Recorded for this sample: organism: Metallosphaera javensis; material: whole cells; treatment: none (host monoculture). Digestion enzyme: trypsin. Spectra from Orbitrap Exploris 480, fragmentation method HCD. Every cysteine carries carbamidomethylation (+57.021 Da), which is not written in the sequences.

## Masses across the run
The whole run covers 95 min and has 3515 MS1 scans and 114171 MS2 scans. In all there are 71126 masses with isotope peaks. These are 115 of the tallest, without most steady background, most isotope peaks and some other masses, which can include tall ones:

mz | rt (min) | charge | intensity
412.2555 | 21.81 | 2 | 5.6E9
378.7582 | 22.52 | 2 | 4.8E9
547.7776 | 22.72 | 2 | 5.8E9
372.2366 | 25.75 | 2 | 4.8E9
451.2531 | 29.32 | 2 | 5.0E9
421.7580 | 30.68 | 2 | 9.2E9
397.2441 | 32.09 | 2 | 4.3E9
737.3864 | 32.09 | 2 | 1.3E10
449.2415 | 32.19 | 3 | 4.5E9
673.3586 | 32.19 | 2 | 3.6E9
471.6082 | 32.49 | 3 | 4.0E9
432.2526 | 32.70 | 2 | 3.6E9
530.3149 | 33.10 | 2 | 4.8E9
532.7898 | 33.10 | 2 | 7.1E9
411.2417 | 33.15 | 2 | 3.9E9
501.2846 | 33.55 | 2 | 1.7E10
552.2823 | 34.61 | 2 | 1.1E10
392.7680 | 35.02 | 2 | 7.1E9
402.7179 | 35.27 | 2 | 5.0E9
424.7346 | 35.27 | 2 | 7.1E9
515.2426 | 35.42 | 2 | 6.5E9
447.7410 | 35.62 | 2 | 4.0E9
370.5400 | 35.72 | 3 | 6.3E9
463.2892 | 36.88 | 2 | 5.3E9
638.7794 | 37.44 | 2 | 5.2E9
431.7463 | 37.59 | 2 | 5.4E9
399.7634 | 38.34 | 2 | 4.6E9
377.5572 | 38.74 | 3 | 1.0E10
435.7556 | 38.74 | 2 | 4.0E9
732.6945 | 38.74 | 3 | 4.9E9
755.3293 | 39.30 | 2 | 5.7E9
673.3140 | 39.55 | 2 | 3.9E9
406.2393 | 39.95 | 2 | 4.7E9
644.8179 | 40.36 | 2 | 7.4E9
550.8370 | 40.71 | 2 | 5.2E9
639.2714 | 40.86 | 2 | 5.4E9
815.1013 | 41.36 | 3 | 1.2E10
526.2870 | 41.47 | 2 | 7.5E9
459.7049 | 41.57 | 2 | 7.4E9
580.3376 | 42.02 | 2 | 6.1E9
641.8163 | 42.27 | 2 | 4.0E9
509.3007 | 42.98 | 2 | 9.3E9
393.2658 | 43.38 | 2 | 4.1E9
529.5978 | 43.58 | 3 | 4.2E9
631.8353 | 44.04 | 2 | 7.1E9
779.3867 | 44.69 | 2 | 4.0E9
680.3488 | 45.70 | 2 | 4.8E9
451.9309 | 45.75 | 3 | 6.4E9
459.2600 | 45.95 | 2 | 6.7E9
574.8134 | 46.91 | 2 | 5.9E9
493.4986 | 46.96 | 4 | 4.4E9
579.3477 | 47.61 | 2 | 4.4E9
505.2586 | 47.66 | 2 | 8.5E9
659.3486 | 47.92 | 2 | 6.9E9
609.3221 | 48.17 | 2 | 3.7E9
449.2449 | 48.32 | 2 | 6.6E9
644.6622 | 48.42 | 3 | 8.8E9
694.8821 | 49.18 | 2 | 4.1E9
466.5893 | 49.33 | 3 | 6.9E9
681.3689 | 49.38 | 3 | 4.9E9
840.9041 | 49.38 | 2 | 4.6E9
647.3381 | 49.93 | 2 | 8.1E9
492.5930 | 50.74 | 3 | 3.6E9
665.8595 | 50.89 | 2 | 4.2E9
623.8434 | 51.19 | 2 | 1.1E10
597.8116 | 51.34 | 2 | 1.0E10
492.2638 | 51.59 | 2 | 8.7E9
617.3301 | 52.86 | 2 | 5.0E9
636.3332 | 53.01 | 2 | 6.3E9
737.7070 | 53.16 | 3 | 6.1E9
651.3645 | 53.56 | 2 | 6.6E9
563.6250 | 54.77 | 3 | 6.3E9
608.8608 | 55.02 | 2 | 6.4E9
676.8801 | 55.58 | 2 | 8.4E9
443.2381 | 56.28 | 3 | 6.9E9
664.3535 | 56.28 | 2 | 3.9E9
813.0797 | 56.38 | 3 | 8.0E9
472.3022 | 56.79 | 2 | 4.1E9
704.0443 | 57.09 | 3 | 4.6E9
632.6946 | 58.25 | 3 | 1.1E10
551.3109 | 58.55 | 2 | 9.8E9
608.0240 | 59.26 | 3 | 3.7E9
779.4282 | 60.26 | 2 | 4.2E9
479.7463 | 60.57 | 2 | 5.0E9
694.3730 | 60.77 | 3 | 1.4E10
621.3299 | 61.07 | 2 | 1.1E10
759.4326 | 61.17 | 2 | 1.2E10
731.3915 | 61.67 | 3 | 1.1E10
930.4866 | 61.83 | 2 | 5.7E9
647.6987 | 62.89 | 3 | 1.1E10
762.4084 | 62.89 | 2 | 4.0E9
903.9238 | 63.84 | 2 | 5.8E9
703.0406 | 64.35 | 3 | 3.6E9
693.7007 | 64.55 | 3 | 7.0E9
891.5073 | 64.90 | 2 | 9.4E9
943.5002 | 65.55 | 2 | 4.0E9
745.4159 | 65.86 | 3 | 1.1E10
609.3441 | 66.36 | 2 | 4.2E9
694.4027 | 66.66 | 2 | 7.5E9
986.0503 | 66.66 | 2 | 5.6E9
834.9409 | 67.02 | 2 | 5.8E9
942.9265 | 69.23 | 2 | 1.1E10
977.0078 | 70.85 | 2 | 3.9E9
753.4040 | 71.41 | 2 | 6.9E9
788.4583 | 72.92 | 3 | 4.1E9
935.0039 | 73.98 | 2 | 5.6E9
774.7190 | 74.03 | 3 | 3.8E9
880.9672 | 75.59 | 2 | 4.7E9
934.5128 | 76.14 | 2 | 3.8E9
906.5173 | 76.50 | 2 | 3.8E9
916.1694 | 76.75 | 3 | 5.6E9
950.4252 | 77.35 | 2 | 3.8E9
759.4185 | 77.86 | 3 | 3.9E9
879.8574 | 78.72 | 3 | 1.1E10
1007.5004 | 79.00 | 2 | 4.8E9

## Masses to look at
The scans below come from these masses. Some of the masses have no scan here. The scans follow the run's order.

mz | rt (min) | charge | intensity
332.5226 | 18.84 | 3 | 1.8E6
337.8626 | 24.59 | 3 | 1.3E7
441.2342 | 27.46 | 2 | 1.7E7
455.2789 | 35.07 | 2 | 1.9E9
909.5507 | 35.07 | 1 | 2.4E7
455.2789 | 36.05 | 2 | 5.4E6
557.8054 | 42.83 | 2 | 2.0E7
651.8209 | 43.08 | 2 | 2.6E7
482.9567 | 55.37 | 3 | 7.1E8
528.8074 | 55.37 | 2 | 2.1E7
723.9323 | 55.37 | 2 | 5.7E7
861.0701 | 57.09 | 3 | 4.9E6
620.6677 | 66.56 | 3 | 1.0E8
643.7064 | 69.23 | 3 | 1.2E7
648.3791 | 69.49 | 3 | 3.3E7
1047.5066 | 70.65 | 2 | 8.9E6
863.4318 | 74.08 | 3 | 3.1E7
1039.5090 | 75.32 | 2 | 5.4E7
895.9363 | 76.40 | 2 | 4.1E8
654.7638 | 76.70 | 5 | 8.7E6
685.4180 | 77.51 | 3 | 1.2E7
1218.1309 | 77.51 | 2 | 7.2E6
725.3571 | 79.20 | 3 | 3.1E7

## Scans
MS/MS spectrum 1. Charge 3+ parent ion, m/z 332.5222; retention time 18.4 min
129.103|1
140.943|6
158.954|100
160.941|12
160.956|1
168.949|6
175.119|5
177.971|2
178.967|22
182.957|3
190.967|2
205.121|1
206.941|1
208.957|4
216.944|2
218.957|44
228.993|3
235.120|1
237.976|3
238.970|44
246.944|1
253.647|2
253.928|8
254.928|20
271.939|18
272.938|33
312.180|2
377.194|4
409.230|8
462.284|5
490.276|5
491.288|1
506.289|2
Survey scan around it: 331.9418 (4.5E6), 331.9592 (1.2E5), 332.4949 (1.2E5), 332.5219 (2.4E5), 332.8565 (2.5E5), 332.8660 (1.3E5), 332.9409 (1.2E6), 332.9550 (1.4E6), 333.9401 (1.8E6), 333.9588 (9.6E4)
Interpreted peaks: y1 175.119, y3 2+ 205.121, y4 2+ 253.647, y2 312.180, b3 377.194, y3 409.230, a4 462.284, b4 490.276, y4 506.289
Rank 1: RYGLPPHR
ID confidence: 0.90

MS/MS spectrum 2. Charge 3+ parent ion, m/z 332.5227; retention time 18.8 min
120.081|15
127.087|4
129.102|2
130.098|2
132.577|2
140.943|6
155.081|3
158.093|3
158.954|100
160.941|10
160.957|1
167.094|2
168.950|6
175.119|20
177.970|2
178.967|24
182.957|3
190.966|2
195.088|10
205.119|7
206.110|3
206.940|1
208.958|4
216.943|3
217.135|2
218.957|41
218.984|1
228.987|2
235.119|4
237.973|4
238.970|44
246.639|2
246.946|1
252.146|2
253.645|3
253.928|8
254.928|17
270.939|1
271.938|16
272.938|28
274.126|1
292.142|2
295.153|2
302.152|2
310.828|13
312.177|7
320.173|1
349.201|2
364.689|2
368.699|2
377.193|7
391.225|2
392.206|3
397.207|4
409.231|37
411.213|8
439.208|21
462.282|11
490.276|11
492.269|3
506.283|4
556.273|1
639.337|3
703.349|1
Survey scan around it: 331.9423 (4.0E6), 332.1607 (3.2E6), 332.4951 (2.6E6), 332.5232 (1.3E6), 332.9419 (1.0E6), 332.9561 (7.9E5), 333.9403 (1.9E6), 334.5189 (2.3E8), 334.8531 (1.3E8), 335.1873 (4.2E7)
The same precursor as scan 1 and at about the same time. Shared peaks include scan 1's b3, b4, y1, y2, y3, y3 2+, y4 and y4 2+.
Interpreted peaks: y1-NH3 158.093, y1 175.119, y3 2+ 205.119, y4 2+ 253.645, y2-NH3 295.153, y2 312.177, b2 320.173, a3 349.201, b3 377.193, y3-NH3 392.206, y3 409.231, a4 462.282, b4 490.276, y4 506.283
Rank 1: RYGLPPHR
ID confidence: 0.99

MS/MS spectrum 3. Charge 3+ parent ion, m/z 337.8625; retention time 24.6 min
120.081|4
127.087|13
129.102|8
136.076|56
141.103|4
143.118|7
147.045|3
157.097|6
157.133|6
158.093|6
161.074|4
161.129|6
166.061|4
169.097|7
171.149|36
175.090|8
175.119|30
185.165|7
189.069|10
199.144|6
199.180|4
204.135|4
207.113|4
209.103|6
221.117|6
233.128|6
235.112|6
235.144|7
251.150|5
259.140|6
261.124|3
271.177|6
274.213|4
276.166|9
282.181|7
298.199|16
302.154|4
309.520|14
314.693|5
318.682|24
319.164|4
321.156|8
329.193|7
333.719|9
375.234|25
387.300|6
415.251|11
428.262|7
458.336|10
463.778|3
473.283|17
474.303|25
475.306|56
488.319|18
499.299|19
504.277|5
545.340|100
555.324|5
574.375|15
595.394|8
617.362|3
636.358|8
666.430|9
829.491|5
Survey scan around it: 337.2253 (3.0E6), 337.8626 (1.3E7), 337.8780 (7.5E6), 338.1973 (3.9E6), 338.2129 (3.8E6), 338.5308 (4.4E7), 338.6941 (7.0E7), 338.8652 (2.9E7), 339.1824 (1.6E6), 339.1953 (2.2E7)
Interpreted peaks: imm. Y 136.076, y1-NH3 158.093, y1 175.119, a2 235.144, y6 2+ 318.682, y3 329.193, y4 428.262, y5 499.299, y6 636.358
Rank 1: YVIHAVGPR
ID confidence: 0.99

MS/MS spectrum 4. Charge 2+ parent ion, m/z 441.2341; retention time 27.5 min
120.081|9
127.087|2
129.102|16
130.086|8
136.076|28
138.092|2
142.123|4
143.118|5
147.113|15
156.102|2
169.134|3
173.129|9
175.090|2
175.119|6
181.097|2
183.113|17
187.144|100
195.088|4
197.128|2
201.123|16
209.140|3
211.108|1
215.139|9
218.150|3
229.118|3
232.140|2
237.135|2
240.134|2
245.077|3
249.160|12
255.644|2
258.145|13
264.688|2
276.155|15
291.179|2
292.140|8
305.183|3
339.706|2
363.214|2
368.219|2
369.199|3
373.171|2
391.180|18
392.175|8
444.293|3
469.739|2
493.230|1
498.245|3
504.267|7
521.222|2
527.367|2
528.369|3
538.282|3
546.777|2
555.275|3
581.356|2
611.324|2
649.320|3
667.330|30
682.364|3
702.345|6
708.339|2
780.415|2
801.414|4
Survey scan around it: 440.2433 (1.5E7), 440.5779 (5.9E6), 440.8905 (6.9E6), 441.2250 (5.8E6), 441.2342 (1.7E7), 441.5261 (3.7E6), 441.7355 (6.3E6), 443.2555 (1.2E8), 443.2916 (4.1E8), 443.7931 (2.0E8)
Interpreted peaks: y1-H2O 129.102, y1-NH3 130.086, imm. Y 136.076, y1 147.113, a2 187.144, b2-H2O 197.128, b2 215.139, internal-DE 245.077, y2-H2O 258.145, y2 276.155, y3-H2O 373.171, y3 391.180, y4 504.267, internal-YIDE 521.222, y5-H2O 649.320, y5 667.330, y6 780.415
Rank 1: TIYIDEK
ID confidence: 0.99
Another precursor seems to contribute: EVPGHVFYSSAK (3+), giving y2 218.150, b2 229.118, y3 305.183, y5 555.275, y6 702.345, y7 801.414

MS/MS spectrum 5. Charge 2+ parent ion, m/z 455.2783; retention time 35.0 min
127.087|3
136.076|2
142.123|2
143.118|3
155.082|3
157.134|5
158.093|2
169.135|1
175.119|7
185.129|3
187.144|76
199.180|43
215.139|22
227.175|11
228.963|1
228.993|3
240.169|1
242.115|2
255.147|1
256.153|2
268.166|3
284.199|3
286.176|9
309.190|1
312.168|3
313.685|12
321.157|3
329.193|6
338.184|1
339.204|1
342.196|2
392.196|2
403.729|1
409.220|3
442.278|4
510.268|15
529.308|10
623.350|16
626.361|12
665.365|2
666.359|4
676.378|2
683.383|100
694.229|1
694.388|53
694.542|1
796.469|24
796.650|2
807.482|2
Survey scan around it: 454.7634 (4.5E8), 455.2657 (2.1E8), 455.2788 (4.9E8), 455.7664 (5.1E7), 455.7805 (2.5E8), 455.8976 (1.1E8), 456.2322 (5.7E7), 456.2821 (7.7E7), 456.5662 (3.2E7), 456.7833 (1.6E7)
Interpreted peaks: internal-GP-CO 127.087, internal-GP 155.082, y1-NH3 158.093, y1 175.119, a2 199.180, b2 227.175, internal-GPS 242.115, y2-NH3 255.147, y5-H2O 2+ 256.153, internal-LGP 268.166, b3 284.199, y3-NH3 312.168, y6 2+ 313.685, y3 329.193, y7 2+ 342.196, y4 442.278, y5 529.308, y6 626.361, y7-NH3 666.359, y7 683.383, y8 796.469
Rank 1: ILGPSLGPR
ID confidence: 0.99

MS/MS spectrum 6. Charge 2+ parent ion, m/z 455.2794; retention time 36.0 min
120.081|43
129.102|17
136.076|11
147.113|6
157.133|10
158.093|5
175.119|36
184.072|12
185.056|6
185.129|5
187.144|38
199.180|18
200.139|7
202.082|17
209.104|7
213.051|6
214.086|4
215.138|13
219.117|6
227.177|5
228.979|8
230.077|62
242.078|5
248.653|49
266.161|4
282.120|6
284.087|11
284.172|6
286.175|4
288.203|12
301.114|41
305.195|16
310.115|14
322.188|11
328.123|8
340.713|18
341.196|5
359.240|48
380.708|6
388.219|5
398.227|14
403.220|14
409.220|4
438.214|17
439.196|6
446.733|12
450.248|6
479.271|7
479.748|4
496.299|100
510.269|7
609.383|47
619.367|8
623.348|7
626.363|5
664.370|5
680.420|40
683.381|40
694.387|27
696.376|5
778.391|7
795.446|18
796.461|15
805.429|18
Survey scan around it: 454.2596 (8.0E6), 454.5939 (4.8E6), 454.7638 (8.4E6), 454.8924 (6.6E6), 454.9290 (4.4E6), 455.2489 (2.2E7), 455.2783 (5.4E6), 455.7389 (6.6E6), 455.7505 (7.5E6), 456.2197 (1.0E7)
The same precursor as scan 5. The peaks in common include scan 5's b2, y1, y6, y7 and y8.
Interpreted peaks: y1-NH3 158.093, y1 175.119, a2 199.180, b2 227.177, y6 626.363, y7 683.381, y8 796.461
Rank 1: ILGPSLGPR
ID confidence: 0.90

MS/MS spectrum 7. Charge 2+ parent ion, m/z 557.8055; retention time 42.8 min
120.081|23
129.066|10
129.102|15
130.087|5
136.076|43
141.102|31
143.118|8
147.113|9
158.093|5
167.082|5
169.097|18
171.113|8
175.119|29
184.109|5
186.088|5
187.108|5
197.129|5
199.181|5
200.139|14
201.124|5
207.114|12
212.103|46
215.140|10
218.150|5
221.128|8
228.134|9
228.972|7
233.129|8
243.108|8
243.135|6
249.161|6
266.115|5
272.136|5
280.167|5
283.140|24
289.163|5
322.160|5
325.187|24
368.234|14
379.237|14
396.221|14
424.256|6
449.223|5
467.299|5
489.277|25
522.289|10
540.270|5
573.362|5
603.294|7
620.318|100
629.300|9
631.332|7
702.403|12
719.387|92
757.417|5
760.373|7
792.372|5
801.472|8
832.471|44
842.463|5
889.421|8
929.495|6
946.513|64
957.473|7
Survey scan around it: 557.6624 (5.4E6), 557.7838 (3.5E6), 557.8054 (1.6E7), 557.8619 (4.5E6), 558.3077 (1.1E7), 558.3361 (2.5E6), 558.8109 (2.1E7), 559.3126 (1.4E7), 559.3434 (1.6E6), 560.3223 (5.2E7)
Interpreted peaks: a2 141.102, y1-NH3 158.093, b2 169.097, y1 175.119, internal-PN-CO 184.109, internal-NL-CO 200.139, internal-SL 201.124, internal-PN 212.103, internal-NL 228.134, b3-NH3 266.115, y2-NH3 272.136, b3 283.140, y2 289.163, internal-PNL 325.187, b4 396.221, internal-PNLV 424.256, y4 489.277, y9 2+ 522.289, y5-NH3 603.294, y5 620.318, y6 719.387, y7 832.471, y8-NH3 929.495, y8 946.513
Rank 1: APNLVMSLNR
ID confidence: 0.99

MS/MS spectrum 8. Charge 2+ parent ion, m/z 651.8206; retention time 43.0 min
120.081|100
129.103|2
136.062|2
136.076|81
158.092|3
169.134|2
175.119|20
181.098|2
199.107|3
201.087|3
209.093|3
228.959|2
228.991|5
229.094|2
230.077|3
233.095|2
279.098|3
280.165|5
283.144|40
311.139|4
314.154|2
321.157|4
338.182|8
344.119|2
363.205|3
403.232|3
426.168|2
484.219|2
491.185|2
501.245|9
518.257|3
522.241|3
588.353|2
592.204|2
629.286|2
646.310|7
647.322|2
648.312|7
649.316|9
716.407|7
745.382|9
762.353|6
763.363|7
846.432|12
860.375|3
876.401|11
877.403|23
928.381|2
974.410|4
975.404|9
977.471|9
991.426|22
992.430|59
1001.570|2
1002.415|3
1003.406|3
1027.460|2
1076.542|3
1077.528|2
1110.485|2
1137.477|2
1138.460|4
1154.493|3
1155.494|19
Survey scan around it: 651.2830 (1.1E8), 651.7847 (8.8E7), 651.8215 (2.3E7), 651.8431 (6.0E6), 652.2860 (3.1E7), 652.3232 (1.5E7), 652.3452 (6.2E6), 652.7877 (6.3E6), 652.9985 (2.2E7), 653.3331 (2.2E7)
Interpreted peaks: y1-NH3 158.092, y1 175.119, a2 199.107, b2-H2O 209.093, y3 403.232, y4 518.257, y5-NH3 629.286, y5 646.310, y6 745.382, y7 846.432, y8 977.471, y9 1076.542
Rank 1: EPVMTVQDLDR
ID confidence: 0.90
Another precursor seems to contribute: FYDNNFYYR (2+), giving b2 311.139, y2 338.182, b3 426.168, y3 501.245, y4 648.312, y5 762.353, y6 876.401, y7 991.426, y8 1154.493

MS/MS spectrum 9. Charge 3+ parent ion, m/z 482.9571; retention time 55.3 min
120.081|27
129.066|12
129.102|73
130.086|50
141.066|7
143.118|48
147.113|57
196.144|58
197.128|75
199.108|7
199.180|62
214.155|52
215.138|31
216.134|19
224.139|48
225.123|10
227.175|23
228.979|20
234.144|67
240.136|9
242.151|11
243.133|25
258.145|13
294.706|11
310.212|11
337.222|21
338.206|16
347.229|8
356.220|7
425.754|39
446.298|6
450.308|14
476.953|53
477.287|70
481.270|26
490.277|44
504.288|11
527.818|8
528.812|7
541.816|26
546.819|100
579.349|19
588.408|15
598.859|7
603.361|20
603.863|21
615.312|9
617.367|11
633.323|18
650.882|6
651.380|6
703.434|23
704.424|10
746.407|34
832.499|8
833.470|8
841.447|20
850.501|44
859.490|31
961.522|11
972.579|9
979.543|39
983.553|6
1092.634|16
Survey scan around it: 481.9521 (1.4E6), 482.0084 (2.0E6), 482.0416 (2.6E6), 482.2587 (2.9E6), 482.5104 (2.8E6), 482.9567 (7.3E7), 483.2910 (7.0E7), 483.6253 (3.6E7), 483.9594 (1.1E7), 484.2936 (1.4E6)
Interpreted peaks: imm. F 120.081, y1-H2O 129.102, y1-NH3 130.086, y1 147.113, internal-LI-CO 199.180, a2 214.155, y4-NH3 2+ 215.138, y2-H2O 216.134, b2-H2O 224.139, b2-NH3 225.123, internal-LI 227.175, y2 234.144, b2 242.151, internal-LE 243.133, internal-DK[Methyl] 258.145, y5 2+ 294.706, b3-H2O 337.222, b3-NH3 338.206, y3 347.229, internal-ILE 356.220, y7 2+ 425.754, y4 446.298, b4-H2O 450.308, precursor-H2O 3+ 476.953, precursor-NH3 3+ 477.287, y8-H2O 2+ 481.270, y8 2+ 490.277, b9-H2O 2+ 541.816, y9 2+ 546.819, b5-H2O 579.349, y5 588.408, y10 2+ 603.361, y10 2+ isotope 603.863, b11 2+ 650.882, b11 2+ isotope 651.380, y6 703.434, y7-H2O 832.499, y7-NH3 833.470, b7-H2O 841.447, y7 850.501, y8 979.543, b8-H2O 983.553, y9 1092.634
Rank 1: QLILEFDK[Methyl]VISK
ID confidence: 0.90

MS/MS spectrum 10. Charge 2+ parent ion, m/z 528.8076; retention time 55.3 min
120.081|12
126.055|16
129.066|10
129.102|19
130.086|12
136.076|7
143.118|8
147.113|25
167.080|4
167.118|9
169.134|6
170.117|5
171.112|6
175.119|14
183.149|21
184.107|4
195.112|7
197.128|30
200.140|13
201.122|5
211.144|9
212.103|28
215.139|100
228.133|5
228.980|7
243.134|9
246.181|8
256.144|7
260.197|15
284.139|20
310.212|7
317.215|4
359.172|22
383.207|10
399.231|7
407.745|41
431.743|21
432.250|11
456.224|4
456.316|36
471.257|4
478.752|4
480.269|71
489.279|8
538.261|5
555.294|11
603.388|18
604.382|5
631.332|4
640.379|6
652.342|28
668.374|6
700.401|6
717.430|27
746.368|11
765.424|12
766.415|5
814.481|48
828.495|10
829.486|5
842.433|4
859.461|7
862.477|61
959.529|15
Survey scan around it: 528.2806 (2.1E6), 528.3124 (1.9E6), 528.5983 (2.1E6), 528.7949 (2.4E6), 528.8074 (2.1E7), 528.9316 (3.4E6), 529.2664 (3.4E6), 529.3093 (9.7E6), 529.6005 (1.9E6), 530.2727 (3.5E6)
Interpreted peaks: imm. F 120.081, y1-H2O 129.102, y1-NH3 130.086, y1 147.113, a2 215.139, b2 243.134, y2 260.197, internal-PVL 310.212, internal-PNF 359.172, y7-NH3 2+ 399.231, y7 2+ 407.745, internal-PNFP 456.224, y4 456.316, internal-PNFPV 555.294, y5 603.388, internal-PNFPVL 668.374, y6-NH3 700.401, y6 717.430, y7 814.481
Rank 1: EIPNFPVLK
ID confidence: 0.95

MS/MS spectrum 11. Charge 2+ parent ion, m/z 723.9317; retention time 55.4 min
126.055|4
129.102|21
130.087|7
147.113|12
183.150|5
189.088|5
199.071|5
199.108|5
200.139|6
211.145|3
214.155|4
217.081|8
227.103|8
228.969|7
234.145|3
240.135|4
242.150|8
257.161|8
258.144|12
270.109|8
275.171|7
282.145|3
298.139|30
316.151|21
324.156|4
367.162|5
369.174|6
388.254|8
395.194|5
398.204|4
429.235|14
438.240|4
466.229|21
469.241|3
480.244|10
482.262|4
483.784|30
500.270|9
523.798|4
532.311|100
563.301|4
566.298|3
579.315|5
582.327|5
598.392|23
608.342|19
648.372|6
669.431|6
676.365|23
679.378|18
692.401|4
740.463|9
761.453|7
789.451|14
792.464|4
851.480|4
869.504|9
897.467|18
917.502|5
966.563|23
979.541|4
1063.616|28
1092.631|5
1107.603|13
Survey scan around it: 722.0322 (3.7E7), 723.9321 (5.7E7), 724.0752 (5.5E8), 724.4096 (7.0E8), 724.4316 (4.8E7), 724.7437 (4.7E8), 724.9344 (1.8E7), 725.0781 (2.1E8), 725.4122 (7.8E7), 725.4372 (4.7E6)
Interpreted peaks: nothing assigned
Rank 1: unidentified

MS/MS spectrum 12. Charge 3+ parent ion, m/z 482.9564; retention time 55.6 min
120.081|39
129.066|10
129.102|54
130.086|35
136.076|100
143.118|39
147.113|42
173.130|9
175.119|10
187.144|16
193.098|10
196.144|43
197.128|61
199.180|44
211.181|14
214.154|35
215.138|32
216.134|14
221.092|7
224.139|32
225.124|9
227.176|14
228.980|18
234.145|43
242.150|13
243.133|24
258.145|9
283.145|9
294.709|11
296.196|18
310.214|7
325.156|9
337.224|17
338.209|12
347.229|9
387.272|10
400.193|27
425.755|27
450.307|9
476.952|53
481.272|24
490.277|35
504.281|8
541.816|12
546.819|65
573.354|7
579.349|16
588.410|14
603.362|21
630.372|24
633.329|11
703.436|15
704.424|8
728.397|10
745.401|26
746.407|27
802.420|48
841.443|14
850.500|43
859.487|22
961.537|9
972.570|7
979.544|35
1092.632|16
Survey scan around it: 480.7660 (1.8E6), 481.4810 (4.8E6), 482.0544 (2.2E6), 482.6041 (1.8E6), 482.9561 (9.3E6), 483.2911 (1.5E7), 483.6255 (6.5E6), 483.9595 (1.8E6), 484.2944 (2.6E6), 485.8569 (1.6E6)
The same precursor as scan 9 and at about the same time. Shared peaks include scan 9's y6, y7, y7 2+, y8, y8 2+, y9, y9 2+ and y10 2+.
Interpreted peaks: imm. F 120.081, y1-H2O 129.102, y1-NH3 130.086, y1 147.113, internal-LI-CO 199.180, a2 214.154, y4-NH3 2+ 215.138, y2-H2O 216.134, b2-H2O 224.139, b2-NH3 225.124, internal-LI 227.176, y2 234.145, b2 242.150, internal-LE 243.133, internal-DK[Methyl] 258.145, y5 2+ 294.709, b3-H2O 337.224, b3-NH3 338.209, y3 347.229, y7 2+ 425.755, b4-H2O 450.307, precursor-H2O 3+ 476.952, y8-H2O 2+ 481.272, y8 2+ 490.277, internal-FDK[Methyl]V 504.281, b9-H2O 2+ 541.816, y9 2+ 546.819, b5-H2O 579.349, y5 588.410, y10 2+ 603.362, y6 703.436, b7-H2O 841.443, y7 850.500, y8-H2O 961.537, y8 979.544, y9 1092.632
Rank 1: QLILEFDK[Methyl]VISK
ID confidence: 0.85

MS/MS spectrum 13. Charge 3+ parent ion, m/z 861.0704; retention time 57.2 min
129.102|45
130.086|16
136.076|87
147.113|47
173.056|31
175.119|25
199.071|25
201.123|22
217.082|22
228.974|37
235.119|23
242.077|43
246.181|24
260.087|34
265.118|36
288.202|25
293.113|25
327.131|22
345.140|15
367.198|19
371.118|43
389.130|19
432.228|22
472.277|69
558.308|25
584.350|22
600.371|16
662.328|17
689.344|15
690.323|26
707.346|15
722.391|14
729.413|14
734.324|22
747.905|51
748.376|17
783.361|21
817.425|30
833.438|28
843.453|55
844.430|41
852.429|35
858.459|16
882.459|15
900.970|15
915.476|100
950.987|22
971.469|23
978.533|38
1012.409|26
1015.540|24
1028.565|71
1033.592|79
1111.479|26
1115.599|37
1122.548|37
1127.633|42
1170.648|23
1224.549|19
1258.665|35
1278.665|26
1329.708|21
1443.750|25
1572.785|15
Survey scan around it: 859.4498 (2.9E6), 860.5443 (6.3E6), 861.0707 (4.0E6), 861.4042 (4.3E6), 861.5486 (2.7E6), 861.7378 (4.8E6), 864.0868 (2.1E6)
Interpreted peaks: y1-H2O 129.102, y1-NH3 130.086, imm. Y 136.076, y1 147.113, b2 173.056, internal-SE-H2O 199.071, internal-SE 217.082, b3-H2O 242.077, y2 246.181, b3 260.087, internal-EY-CO 265.118, internal-EY 293.113, internal-ETN-H2O 327.131, internal-ETN 345.140, b4-H2O 371.118, b4 389.130, y4 472.277, y5 600.371, y6 729.413, y15 2+ 843.453, y7 858.459, y8 915.476, y17 2+ 950.987, y9 1028.565, y10 1127.633, y11 1258.665, y12 1329.708, y13 1443.750, y14 1572.785
Rank 1: DGSEYETNLENAMVIGEEKPEVK
ID confidence: 0.99

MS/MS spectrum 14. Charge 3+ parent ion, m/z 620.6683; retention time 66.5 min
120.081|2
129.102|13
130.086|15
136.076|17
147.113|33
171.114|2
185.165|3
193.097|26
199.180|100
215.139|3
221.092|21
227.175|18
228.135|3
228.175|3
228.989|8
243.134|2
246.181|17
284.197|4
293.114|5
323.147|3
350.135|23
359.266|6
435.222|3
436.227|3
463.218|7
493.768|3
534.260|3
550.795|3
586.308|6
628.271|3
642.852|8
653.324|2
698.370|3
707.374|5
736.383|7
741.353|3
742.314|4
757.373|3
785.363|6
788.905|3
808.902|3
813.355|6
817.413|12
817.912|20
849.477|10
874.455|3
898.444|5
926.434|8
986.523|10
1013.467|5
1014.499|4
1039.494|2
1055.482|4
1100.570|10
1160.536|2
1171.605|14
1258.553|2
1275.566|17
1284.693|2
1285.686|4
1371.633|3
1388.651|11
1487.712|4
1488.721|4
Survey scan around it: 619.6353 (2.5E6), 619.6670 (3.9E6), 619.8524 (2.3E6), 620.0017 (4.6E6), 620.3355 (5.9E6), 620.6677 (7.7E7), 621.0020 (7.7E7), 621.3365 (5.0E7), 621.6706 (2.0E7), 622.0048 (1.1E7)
Interpreted peaks: imm. F 120.081, y1-H2O 129.102, y1-NH3 130.086, imm. Y 136.076, y1 147.113, internal-IG 171.114, internal-GY-CO 193.097, a2 199.180, internal-EI-CO 215.139, internal-GY 221.092, b2 227.175, internal-EI 243.134, y2 246.181, b3 284.197, internal-YE 293.114, internal-ANH 323.147, internal-GYE 350.135, y3 359.266, internal-IANH 436.227, internal-IGYE 463.218, y8 2+ 493.768, y9 2+ 550.795, y10 2+ 586.308, y11 2+ 642.852, y12-H2O 2+ 698.370, y12 2+ 707.374, y6 736.383, y13 2+ 788.905, y14-NH3 2+ 808.902, y14 2+ 817.413, y14 2+ isotope 817.912, y7 849.477, b8 874.455, y8 986.523, y9 1100.570, y10 1171.605, y11 1284.693, y11 isotope 1285.686
Rank 1: LIGYEIANHLDFDIVK
ID confidence: 0.99

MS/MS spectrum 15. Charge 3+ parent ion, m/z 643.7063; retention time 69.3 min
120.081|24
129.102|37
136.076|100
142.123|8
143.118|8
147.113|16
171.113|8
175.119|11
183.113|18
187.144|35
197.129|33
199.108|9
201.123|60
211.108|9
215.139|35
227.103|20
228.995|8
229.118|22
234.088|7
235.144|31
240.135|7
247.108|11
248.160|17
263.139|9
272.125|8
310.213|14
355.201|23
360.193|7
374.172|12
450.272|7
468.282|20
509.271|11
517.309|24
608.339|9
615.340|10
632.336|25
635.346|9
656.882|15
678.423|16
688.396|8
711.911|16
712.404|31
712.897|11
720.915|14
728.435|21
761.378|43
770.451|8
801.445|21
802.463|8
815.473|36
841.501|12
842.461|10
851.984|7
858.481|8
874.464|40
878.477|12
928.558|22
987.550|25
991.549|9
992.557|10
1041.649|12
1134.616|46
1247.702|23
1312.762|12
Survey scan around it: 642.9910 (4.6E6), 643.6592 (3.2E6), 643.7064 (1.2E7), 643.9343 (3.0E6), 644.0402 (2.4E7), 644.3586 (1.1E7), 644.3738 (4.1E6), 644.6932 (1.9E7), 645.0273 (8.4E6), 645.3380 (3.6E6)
Interpreted peaks: imm. F 120.081, y1 175.119, a2 187.144, b2-H2O 197.129, b2 215.139, b3-H2O 310.213, internal-IPEK 468.282, y4 517.309, y5 632.336, y11 2+ 688.396, internal-PEKIFL 728.435, y6 761.378, y13 2+ 801.445, y7 874.464, y8 987.550, y9 1134.616, y10 1247.702
Rank 1: ITIPEKIFLLEDLQTR
ID confidence: 0.99

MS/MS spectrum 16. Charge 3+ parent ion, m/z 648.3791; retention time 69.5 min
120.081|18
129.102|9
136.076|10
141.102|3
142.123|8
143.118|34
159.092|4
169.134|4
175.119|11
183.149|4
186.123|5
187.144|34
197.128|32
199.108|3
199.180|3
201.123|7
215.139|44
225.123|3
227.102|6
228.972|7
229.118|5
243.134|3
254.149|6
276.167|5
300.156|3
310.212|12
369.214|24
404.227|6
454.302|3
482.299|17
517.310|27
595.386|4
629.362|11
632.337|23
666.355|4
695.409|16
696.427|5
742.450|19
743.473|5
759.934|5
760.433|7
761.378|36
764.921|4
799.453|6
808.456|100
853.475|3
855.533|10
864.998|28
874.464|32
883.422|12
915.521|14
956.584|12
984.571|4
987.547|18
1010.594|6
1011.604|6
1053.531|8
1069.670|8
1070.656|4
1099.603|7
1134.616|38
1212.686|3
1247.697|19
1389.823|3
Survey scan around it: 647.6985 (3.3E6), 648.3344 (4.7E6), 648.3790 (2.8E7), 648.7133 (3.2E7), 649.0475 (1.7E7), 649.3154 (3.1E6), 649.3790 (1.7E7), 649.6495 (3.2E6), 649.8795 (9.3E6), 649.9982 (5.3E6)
Against scan 15, this peptide measures about 14.02 Da heavier. The peaks in common include that scan's y1, y4, y5, y6, y7, y8, y9 and y10. Moved by the same mass, divided by the ion's charge: scan 15's y11 2+ to 695.409, y13 2+ to 808.456.
Interpreted peaks: imm. F 120.081, y1 175.119, a2 187.144, b2-H2O 197.128, internal-PE-CO 199.108, internal-DL-CO 201.123, b2 215.139, internal-LE-H2O 225.123, internal-PE 227.102, internal-DL 229.118, internal-LE 243.134, y2 276.167, b3-H2O 310.212, internal-PEK[Methyl] 369.214, y3 404.227, internal-IPEK[Methyl] 482.299, y4 517.310, internal-PEK[Methyl]IF 629.362, y5 632.337, y11 2+ 695.409, b6 696.427, internal-PEK[Methyl]IFL 742.450, y12 2+ 759.934, y12 2+ isotope 760.433, y6 761.378, y13-H2O 2+ 799.453, y13 2+ 808.456, y14 2+ 864.998, y7 874.464, y15 2+ 915.521, b8 956.584, y8 987.547, b9 1069.670, y9 1134.616, y10 1247.697
Rank 1: ITIPEK[Methyl]IFLLEDLQTR
ID confidence: 0.90

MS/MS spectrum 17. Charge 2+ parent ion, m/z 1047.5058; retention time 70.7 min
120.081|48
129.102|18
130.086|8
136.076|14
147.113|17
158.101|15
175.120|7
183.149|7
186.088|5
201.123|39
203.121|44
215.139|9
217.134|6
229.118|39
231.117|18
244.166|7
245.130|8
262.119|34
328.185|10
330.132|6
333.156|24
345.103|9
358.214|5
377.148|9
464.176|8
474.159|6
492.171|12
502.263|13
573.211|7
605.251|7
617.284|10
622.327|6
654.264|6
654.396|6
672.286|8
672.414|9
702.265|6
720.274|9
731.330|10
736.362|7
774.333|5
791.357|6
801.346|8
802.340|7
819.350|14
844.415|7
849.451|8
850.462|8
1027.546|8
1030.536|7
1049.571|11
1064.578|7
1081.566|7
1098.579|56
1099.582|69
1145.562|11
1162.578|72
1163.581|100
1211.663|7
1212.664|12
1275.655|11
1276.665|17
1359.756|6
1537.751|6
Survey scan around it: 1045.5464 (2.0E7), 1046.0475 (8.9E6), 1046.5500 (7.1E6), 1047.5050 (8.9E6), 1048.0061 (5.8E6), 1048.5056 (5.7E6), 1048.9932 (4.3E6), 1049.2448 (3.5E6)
Interpreted peaks: imm. F 120.081, y1-H2O 129.102, y1-NH3 130.086, y1 147.113, a2 201.123, b2 229.118, internal-GGF 262.119, b3 328.185, internal-VDD 330.132, internal-DDGG 345.103, internal-FIP 358.214, internal-DGGF 377.148, y5 622.327, b7-H2O 654.264, b7 672.286, y6 736.362, a8 791.357, b8-H2O 801.346, b8 819.350, y7 849.451, y7 isotope 850.462, y10-CH4SO 1098.579, y10-CH4SO isotope 1099.582, y10-NH3 1145.562, y10 1162.578, y10 isotope 1163.581, y11-CH4SO 1211.663, y11 1275.655
Rank 1: DLVDDGGFIPTDLNM[Oxidation]QSIK
ID confidence: 0.99

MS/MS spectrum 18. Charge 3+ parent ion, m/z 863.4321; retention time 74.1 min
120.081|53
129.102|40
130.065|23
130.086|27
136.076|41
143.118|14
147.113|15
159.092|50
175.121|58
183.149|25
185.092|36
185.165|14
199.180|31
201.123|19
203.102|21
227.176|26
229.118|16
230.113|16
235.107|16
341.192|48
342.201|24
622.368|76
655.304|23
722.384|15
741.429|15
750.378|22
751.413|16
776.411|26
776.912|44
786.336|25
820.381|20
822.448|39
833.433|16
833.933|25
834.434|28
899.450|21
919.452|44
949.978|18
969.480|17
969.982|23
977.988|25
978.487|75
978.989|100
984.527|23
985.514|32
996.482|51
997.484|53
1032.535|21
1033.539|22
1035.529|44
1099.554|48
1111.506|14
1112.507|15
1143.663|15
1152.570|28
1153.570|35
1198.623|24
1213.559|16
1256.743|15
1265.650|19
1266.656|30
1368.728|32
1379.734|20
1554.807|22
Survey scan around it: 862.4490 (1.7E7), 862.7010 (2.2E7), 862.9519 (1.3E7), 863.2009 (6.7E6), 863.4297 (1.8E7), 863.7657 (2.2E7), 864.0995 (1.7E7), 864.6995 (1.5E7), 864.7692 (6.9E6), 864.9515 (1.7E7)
Interpreted peaks: imm. F 120.081, y1-H2O 129.102, y1-NH3 130.086, imm. Y 136.076, y1 147.113, b2 230.113, internal-LDL 342.201, y6 655.304, y7 786.336, b7 820.381, y9 996.482, y9 isotope 997.484, b9 1032.535, b9 isotope 1033.539, y10 1111.506, y10 isotope 1112.507
Rank 1: TQEKFDAIVLDLTDPIMGNSSYK picked at isotope +3
ID confidence: 0.85

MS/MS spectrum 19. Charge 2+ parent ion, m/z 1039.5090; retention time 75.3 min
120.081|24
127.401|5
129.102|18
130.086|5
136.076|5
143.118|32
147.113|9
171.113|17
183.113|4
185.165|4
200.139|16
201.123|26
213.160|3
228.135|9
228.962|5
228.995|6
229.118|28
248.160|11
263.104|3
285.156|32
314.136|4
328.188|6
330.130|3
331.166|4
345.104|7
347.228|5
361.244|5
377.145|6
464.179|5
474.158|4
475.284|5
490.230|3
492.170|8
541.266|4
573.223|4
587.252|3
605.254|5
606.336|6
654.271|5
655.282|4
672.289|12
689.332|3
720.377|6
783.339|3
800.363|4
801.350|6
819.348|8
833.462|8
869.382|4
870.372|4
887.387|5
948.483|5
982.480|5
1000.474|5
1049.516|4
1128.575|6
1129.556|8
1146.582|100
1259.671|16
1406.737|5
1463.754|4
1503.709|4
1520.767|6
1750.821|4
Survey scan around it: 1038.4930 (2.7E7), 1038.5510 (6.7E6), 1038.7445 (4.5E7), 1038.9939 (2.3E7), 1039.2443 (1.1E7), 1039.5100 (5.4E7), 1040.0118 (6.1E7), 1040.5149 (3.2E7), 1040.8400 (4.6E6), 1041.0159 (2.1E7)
Relative to scan 17, this peptide measures about 15.99 Da lighter. Shared peaks include that scan's b2, b3, b7, b8 and y1. Shifted by that mass: that scan's y5 to 606.336, y6 to 720.377, y7 to 833.462, y10 to 1146.582, y11 to 1259.671.
Interpreted peaks: imm. F 120.081, y1-H2O 129.102, y1-NH3 130.086, y1 147.113, internal-LV-CO 185.165, internal-LN-CO 200.139, a2 201.123, internal-LV 213.160, internal-LN 228.135, b2 229.118, internal-PTD 314.136, b3 328.188, internal-VDD 330.130, internal-DDGG 345.104, y3 347.228, internal-DGGF 377.145, y4 475.284, internal-PTDLN 541.266, y5 606.336, b7-H2O 654.271, b7 672.289, y6 720.377, b8-H2O 801.350, b8 819.348, y7 833.462, y8 948.483, y9 1049.516, y10-H2O 1128.575, y10-NH3 1129.556, y10 1146.582, y11 1259.671, y12 1406.737, y13 1463.754, y14 1520.767, y16 1750.821
Rank 1: DLVDDGGFIPTDLNMQSIK
ID confidence: 0.99

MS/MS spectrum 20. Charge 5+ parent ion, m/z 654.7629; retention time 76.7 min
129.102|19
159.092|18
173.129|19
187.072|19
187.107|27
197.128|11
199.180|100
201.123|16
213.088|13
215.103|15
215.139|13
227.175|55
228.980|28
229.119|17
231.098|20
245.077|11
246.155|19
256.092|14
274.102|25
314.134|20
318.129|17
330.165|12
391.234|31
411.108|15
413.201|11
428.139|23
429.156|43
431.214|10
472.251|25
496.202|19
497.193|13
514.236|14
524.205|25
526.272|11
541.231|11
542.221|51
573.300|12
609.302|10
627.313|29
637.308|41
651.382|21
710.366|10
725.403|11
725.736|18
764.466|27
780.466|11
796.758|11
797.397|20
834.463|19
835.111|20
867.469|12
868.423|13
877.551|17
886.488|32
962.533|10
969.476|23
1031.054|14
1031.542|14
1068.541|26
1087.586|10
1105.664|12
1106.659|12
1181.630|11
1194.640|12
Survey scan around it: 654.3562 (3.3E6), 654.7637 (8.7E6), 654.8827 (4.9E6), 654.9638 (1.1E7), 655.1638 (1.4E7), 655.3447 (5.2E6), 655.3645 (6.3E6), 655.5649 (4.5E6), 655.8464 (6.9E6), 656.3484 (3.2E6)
Interpreted peaks: nothing assigned
Rank 1: no reliable match

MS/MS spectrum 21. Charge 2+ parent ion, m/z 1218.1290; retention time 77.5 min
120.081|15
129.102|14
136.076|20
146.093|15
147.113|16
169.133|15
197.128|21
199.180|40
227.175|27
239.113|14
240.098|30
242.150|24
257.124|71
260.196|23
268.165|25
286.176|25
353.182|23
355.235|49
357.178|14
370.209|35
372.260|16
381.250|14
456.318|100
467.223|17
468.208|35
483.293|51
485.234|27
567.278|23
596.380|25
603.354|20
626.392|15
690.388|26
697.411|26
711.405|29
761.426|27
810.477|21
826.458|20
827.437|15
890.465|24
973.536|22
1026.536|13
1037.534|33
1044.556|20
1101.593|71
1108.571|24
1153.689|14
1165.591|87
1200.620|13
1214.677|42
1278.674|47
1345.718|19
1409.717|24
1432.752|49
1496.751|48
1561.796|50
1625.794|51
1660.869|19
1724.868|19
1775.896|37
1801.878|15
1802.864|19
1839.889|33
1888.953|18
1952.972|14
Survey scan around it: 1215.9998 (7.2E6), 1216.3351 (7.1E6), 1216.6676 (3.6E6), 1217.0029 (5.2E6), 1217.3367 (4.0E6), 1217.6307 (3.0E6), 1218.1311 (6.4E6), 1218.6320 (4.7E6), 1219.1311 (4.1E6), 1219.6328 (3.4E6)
Interpreted peaks: nothing assigned
Rank 1: no confident match

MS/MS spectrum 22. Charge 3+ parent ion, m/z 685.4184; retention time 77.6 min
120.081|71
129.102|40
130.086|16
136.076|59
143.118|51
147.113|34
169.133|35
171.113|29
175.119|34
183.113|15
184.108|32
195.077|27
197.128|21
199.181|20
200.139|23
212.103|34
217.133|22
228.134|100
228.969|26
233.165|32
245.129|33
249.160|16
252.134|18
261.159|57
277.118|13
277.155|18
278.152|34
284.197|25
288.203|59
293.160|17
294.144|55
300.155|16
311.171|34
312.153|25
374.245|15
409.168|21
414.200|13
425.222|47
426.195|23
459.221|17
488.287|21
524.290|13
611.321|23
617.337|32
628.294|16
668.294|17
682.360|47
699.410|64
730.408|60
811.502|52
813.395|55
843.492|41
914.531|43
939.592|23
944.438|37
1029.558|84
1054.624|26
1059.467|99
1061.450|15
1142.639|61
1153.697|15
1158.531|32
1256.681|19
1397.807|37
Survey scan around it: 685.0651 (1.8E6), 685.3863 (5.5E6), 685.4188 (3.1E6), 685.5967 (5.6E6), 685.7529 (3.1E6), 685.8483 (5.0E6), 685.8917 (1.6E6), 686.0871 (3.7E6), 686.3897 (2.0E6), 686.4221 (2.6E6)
Interpreted peaks: imm. F 120.081, a2 143.118, b2 171.113, y1 175.119, b3 284.197, y2 288.203, internal-IIF 374.245, internal-PFVD 459.221, y12 2+ 699.410, y7 811.502, y8 939.592, y9 1054.624, y10 1153.697, y12 1397.807
Rank 1: GIIFLIPFVDKPIVVDLR
ID confidence: 0.99

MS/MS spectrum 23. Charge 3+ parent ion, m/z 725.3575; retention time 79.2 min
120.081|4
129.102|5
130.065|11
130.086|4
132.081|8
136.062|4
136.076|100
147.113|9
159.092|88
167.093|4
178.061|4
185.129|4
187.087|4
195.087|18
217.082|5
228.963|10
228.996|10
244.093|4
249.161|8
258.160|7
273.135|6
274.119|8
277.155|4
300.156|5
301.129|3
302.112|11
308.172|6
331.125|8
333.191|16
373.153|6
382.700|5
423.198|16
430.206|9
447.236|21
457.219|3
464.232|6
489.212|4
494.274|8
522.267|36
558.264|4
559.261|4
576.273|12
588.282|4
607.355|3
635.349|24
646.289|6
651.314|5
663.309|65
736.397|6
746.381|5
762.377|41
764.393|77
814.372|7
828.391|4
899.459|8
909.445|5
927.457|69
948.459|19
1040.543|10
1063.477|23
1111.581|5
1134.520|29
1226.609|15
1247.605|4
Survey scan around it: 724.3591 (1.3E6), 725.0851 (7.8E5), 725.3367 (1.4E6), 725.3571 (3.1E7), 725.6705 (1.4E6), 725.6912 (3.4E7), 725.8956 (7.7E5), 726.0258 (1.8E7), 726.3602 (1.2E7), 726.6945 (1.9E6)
Interpreted peaks: y1-H2O 129.102, y1-NH3 130.086, imm. Y 136.076, y1 147.113, imm. W 159.092, a2 167.093, internal-IA 185.129, b2 195.087, internal-SE 217.082, internal-EN 244.093, internal-YI-CO 249.161, internal-NW-CO 273.135, internal-DW-CO 274.119, internal-YI 277.155, internal-IAD 300.156, internal-NW 301.129, internal-DW 302.112, b3 308.172, internal-SEN 331.125, y2 333.191, internal-ADW 373.153, b7 2+ 382.700, b4 423.198, y3-NH3 430.206, y3 447.236, b8 2+ 464.232, a5 494.274, b5 522.267, y4-H2O 558.264, y4 576.273, a6 607.355, b6 635.349, y5-NH3 646.289, y5 663.309, a7 736.397, b7-H2O 746.381, y6 762.377, b7 764.393, a8 899.459, b8-H2O 909.445, b8 927.457, y7 948.459, b9 1040.543, y8 1063.477, b10 1111.581, y9 1134.520, b11 1226.609, y10 1247.605
Rank 1: GHLDVIEYIADWVSENWK
ID confidence: 0.99

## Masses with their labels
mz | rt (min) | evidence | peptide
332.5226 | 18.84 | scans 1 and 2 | RYGLPPHR
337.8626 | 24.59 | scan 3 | YVIHAVGPR
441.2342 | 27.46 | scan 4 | TIYIDEK
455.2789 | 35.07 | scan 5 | ILGPSLGPR
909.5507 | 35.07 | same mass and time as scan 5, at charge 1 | ILGPSLGPR
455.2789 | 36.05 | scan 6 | ILGPSLGPR
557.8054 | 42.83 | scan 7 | APNLVMSLNR
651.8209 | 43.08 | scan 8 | EPVMTVQDLDR
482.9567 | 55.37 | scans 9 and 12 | QLILEFDK[Methyl]VISK
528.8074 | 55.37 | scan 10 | EIPNFPVLK
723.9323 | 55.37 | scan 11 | unassigned
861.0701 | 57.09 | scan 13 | DGSEYETNLENAMVIGEEKPEVK
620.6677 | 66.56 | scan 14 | LIGYEIANHLDFDIVK
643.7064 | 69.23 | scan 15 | ITIPEKIFLLEDLQTR
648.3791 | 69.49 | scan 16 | ITIPEK[Methyl]IFLLEDLQTR
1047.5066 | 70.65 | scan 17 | DLVDDGGFIPTDLNM[Oxidation]QSIK
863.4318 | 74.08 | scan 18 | TQEKFDAIVLDLTDPIMGNSSYK picked at isotope +3
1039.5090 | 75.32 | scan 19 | DLVDDGGFIPTDLNMQSIK
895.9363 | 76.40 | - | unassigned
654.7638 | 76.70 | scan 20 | unassigned
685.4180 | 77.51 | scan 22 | GIIFLIPFVDKPIVVDLR
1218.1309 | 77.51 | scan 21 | unassigned
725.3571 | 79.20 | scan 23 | GHLDVIEYIADWVSENWK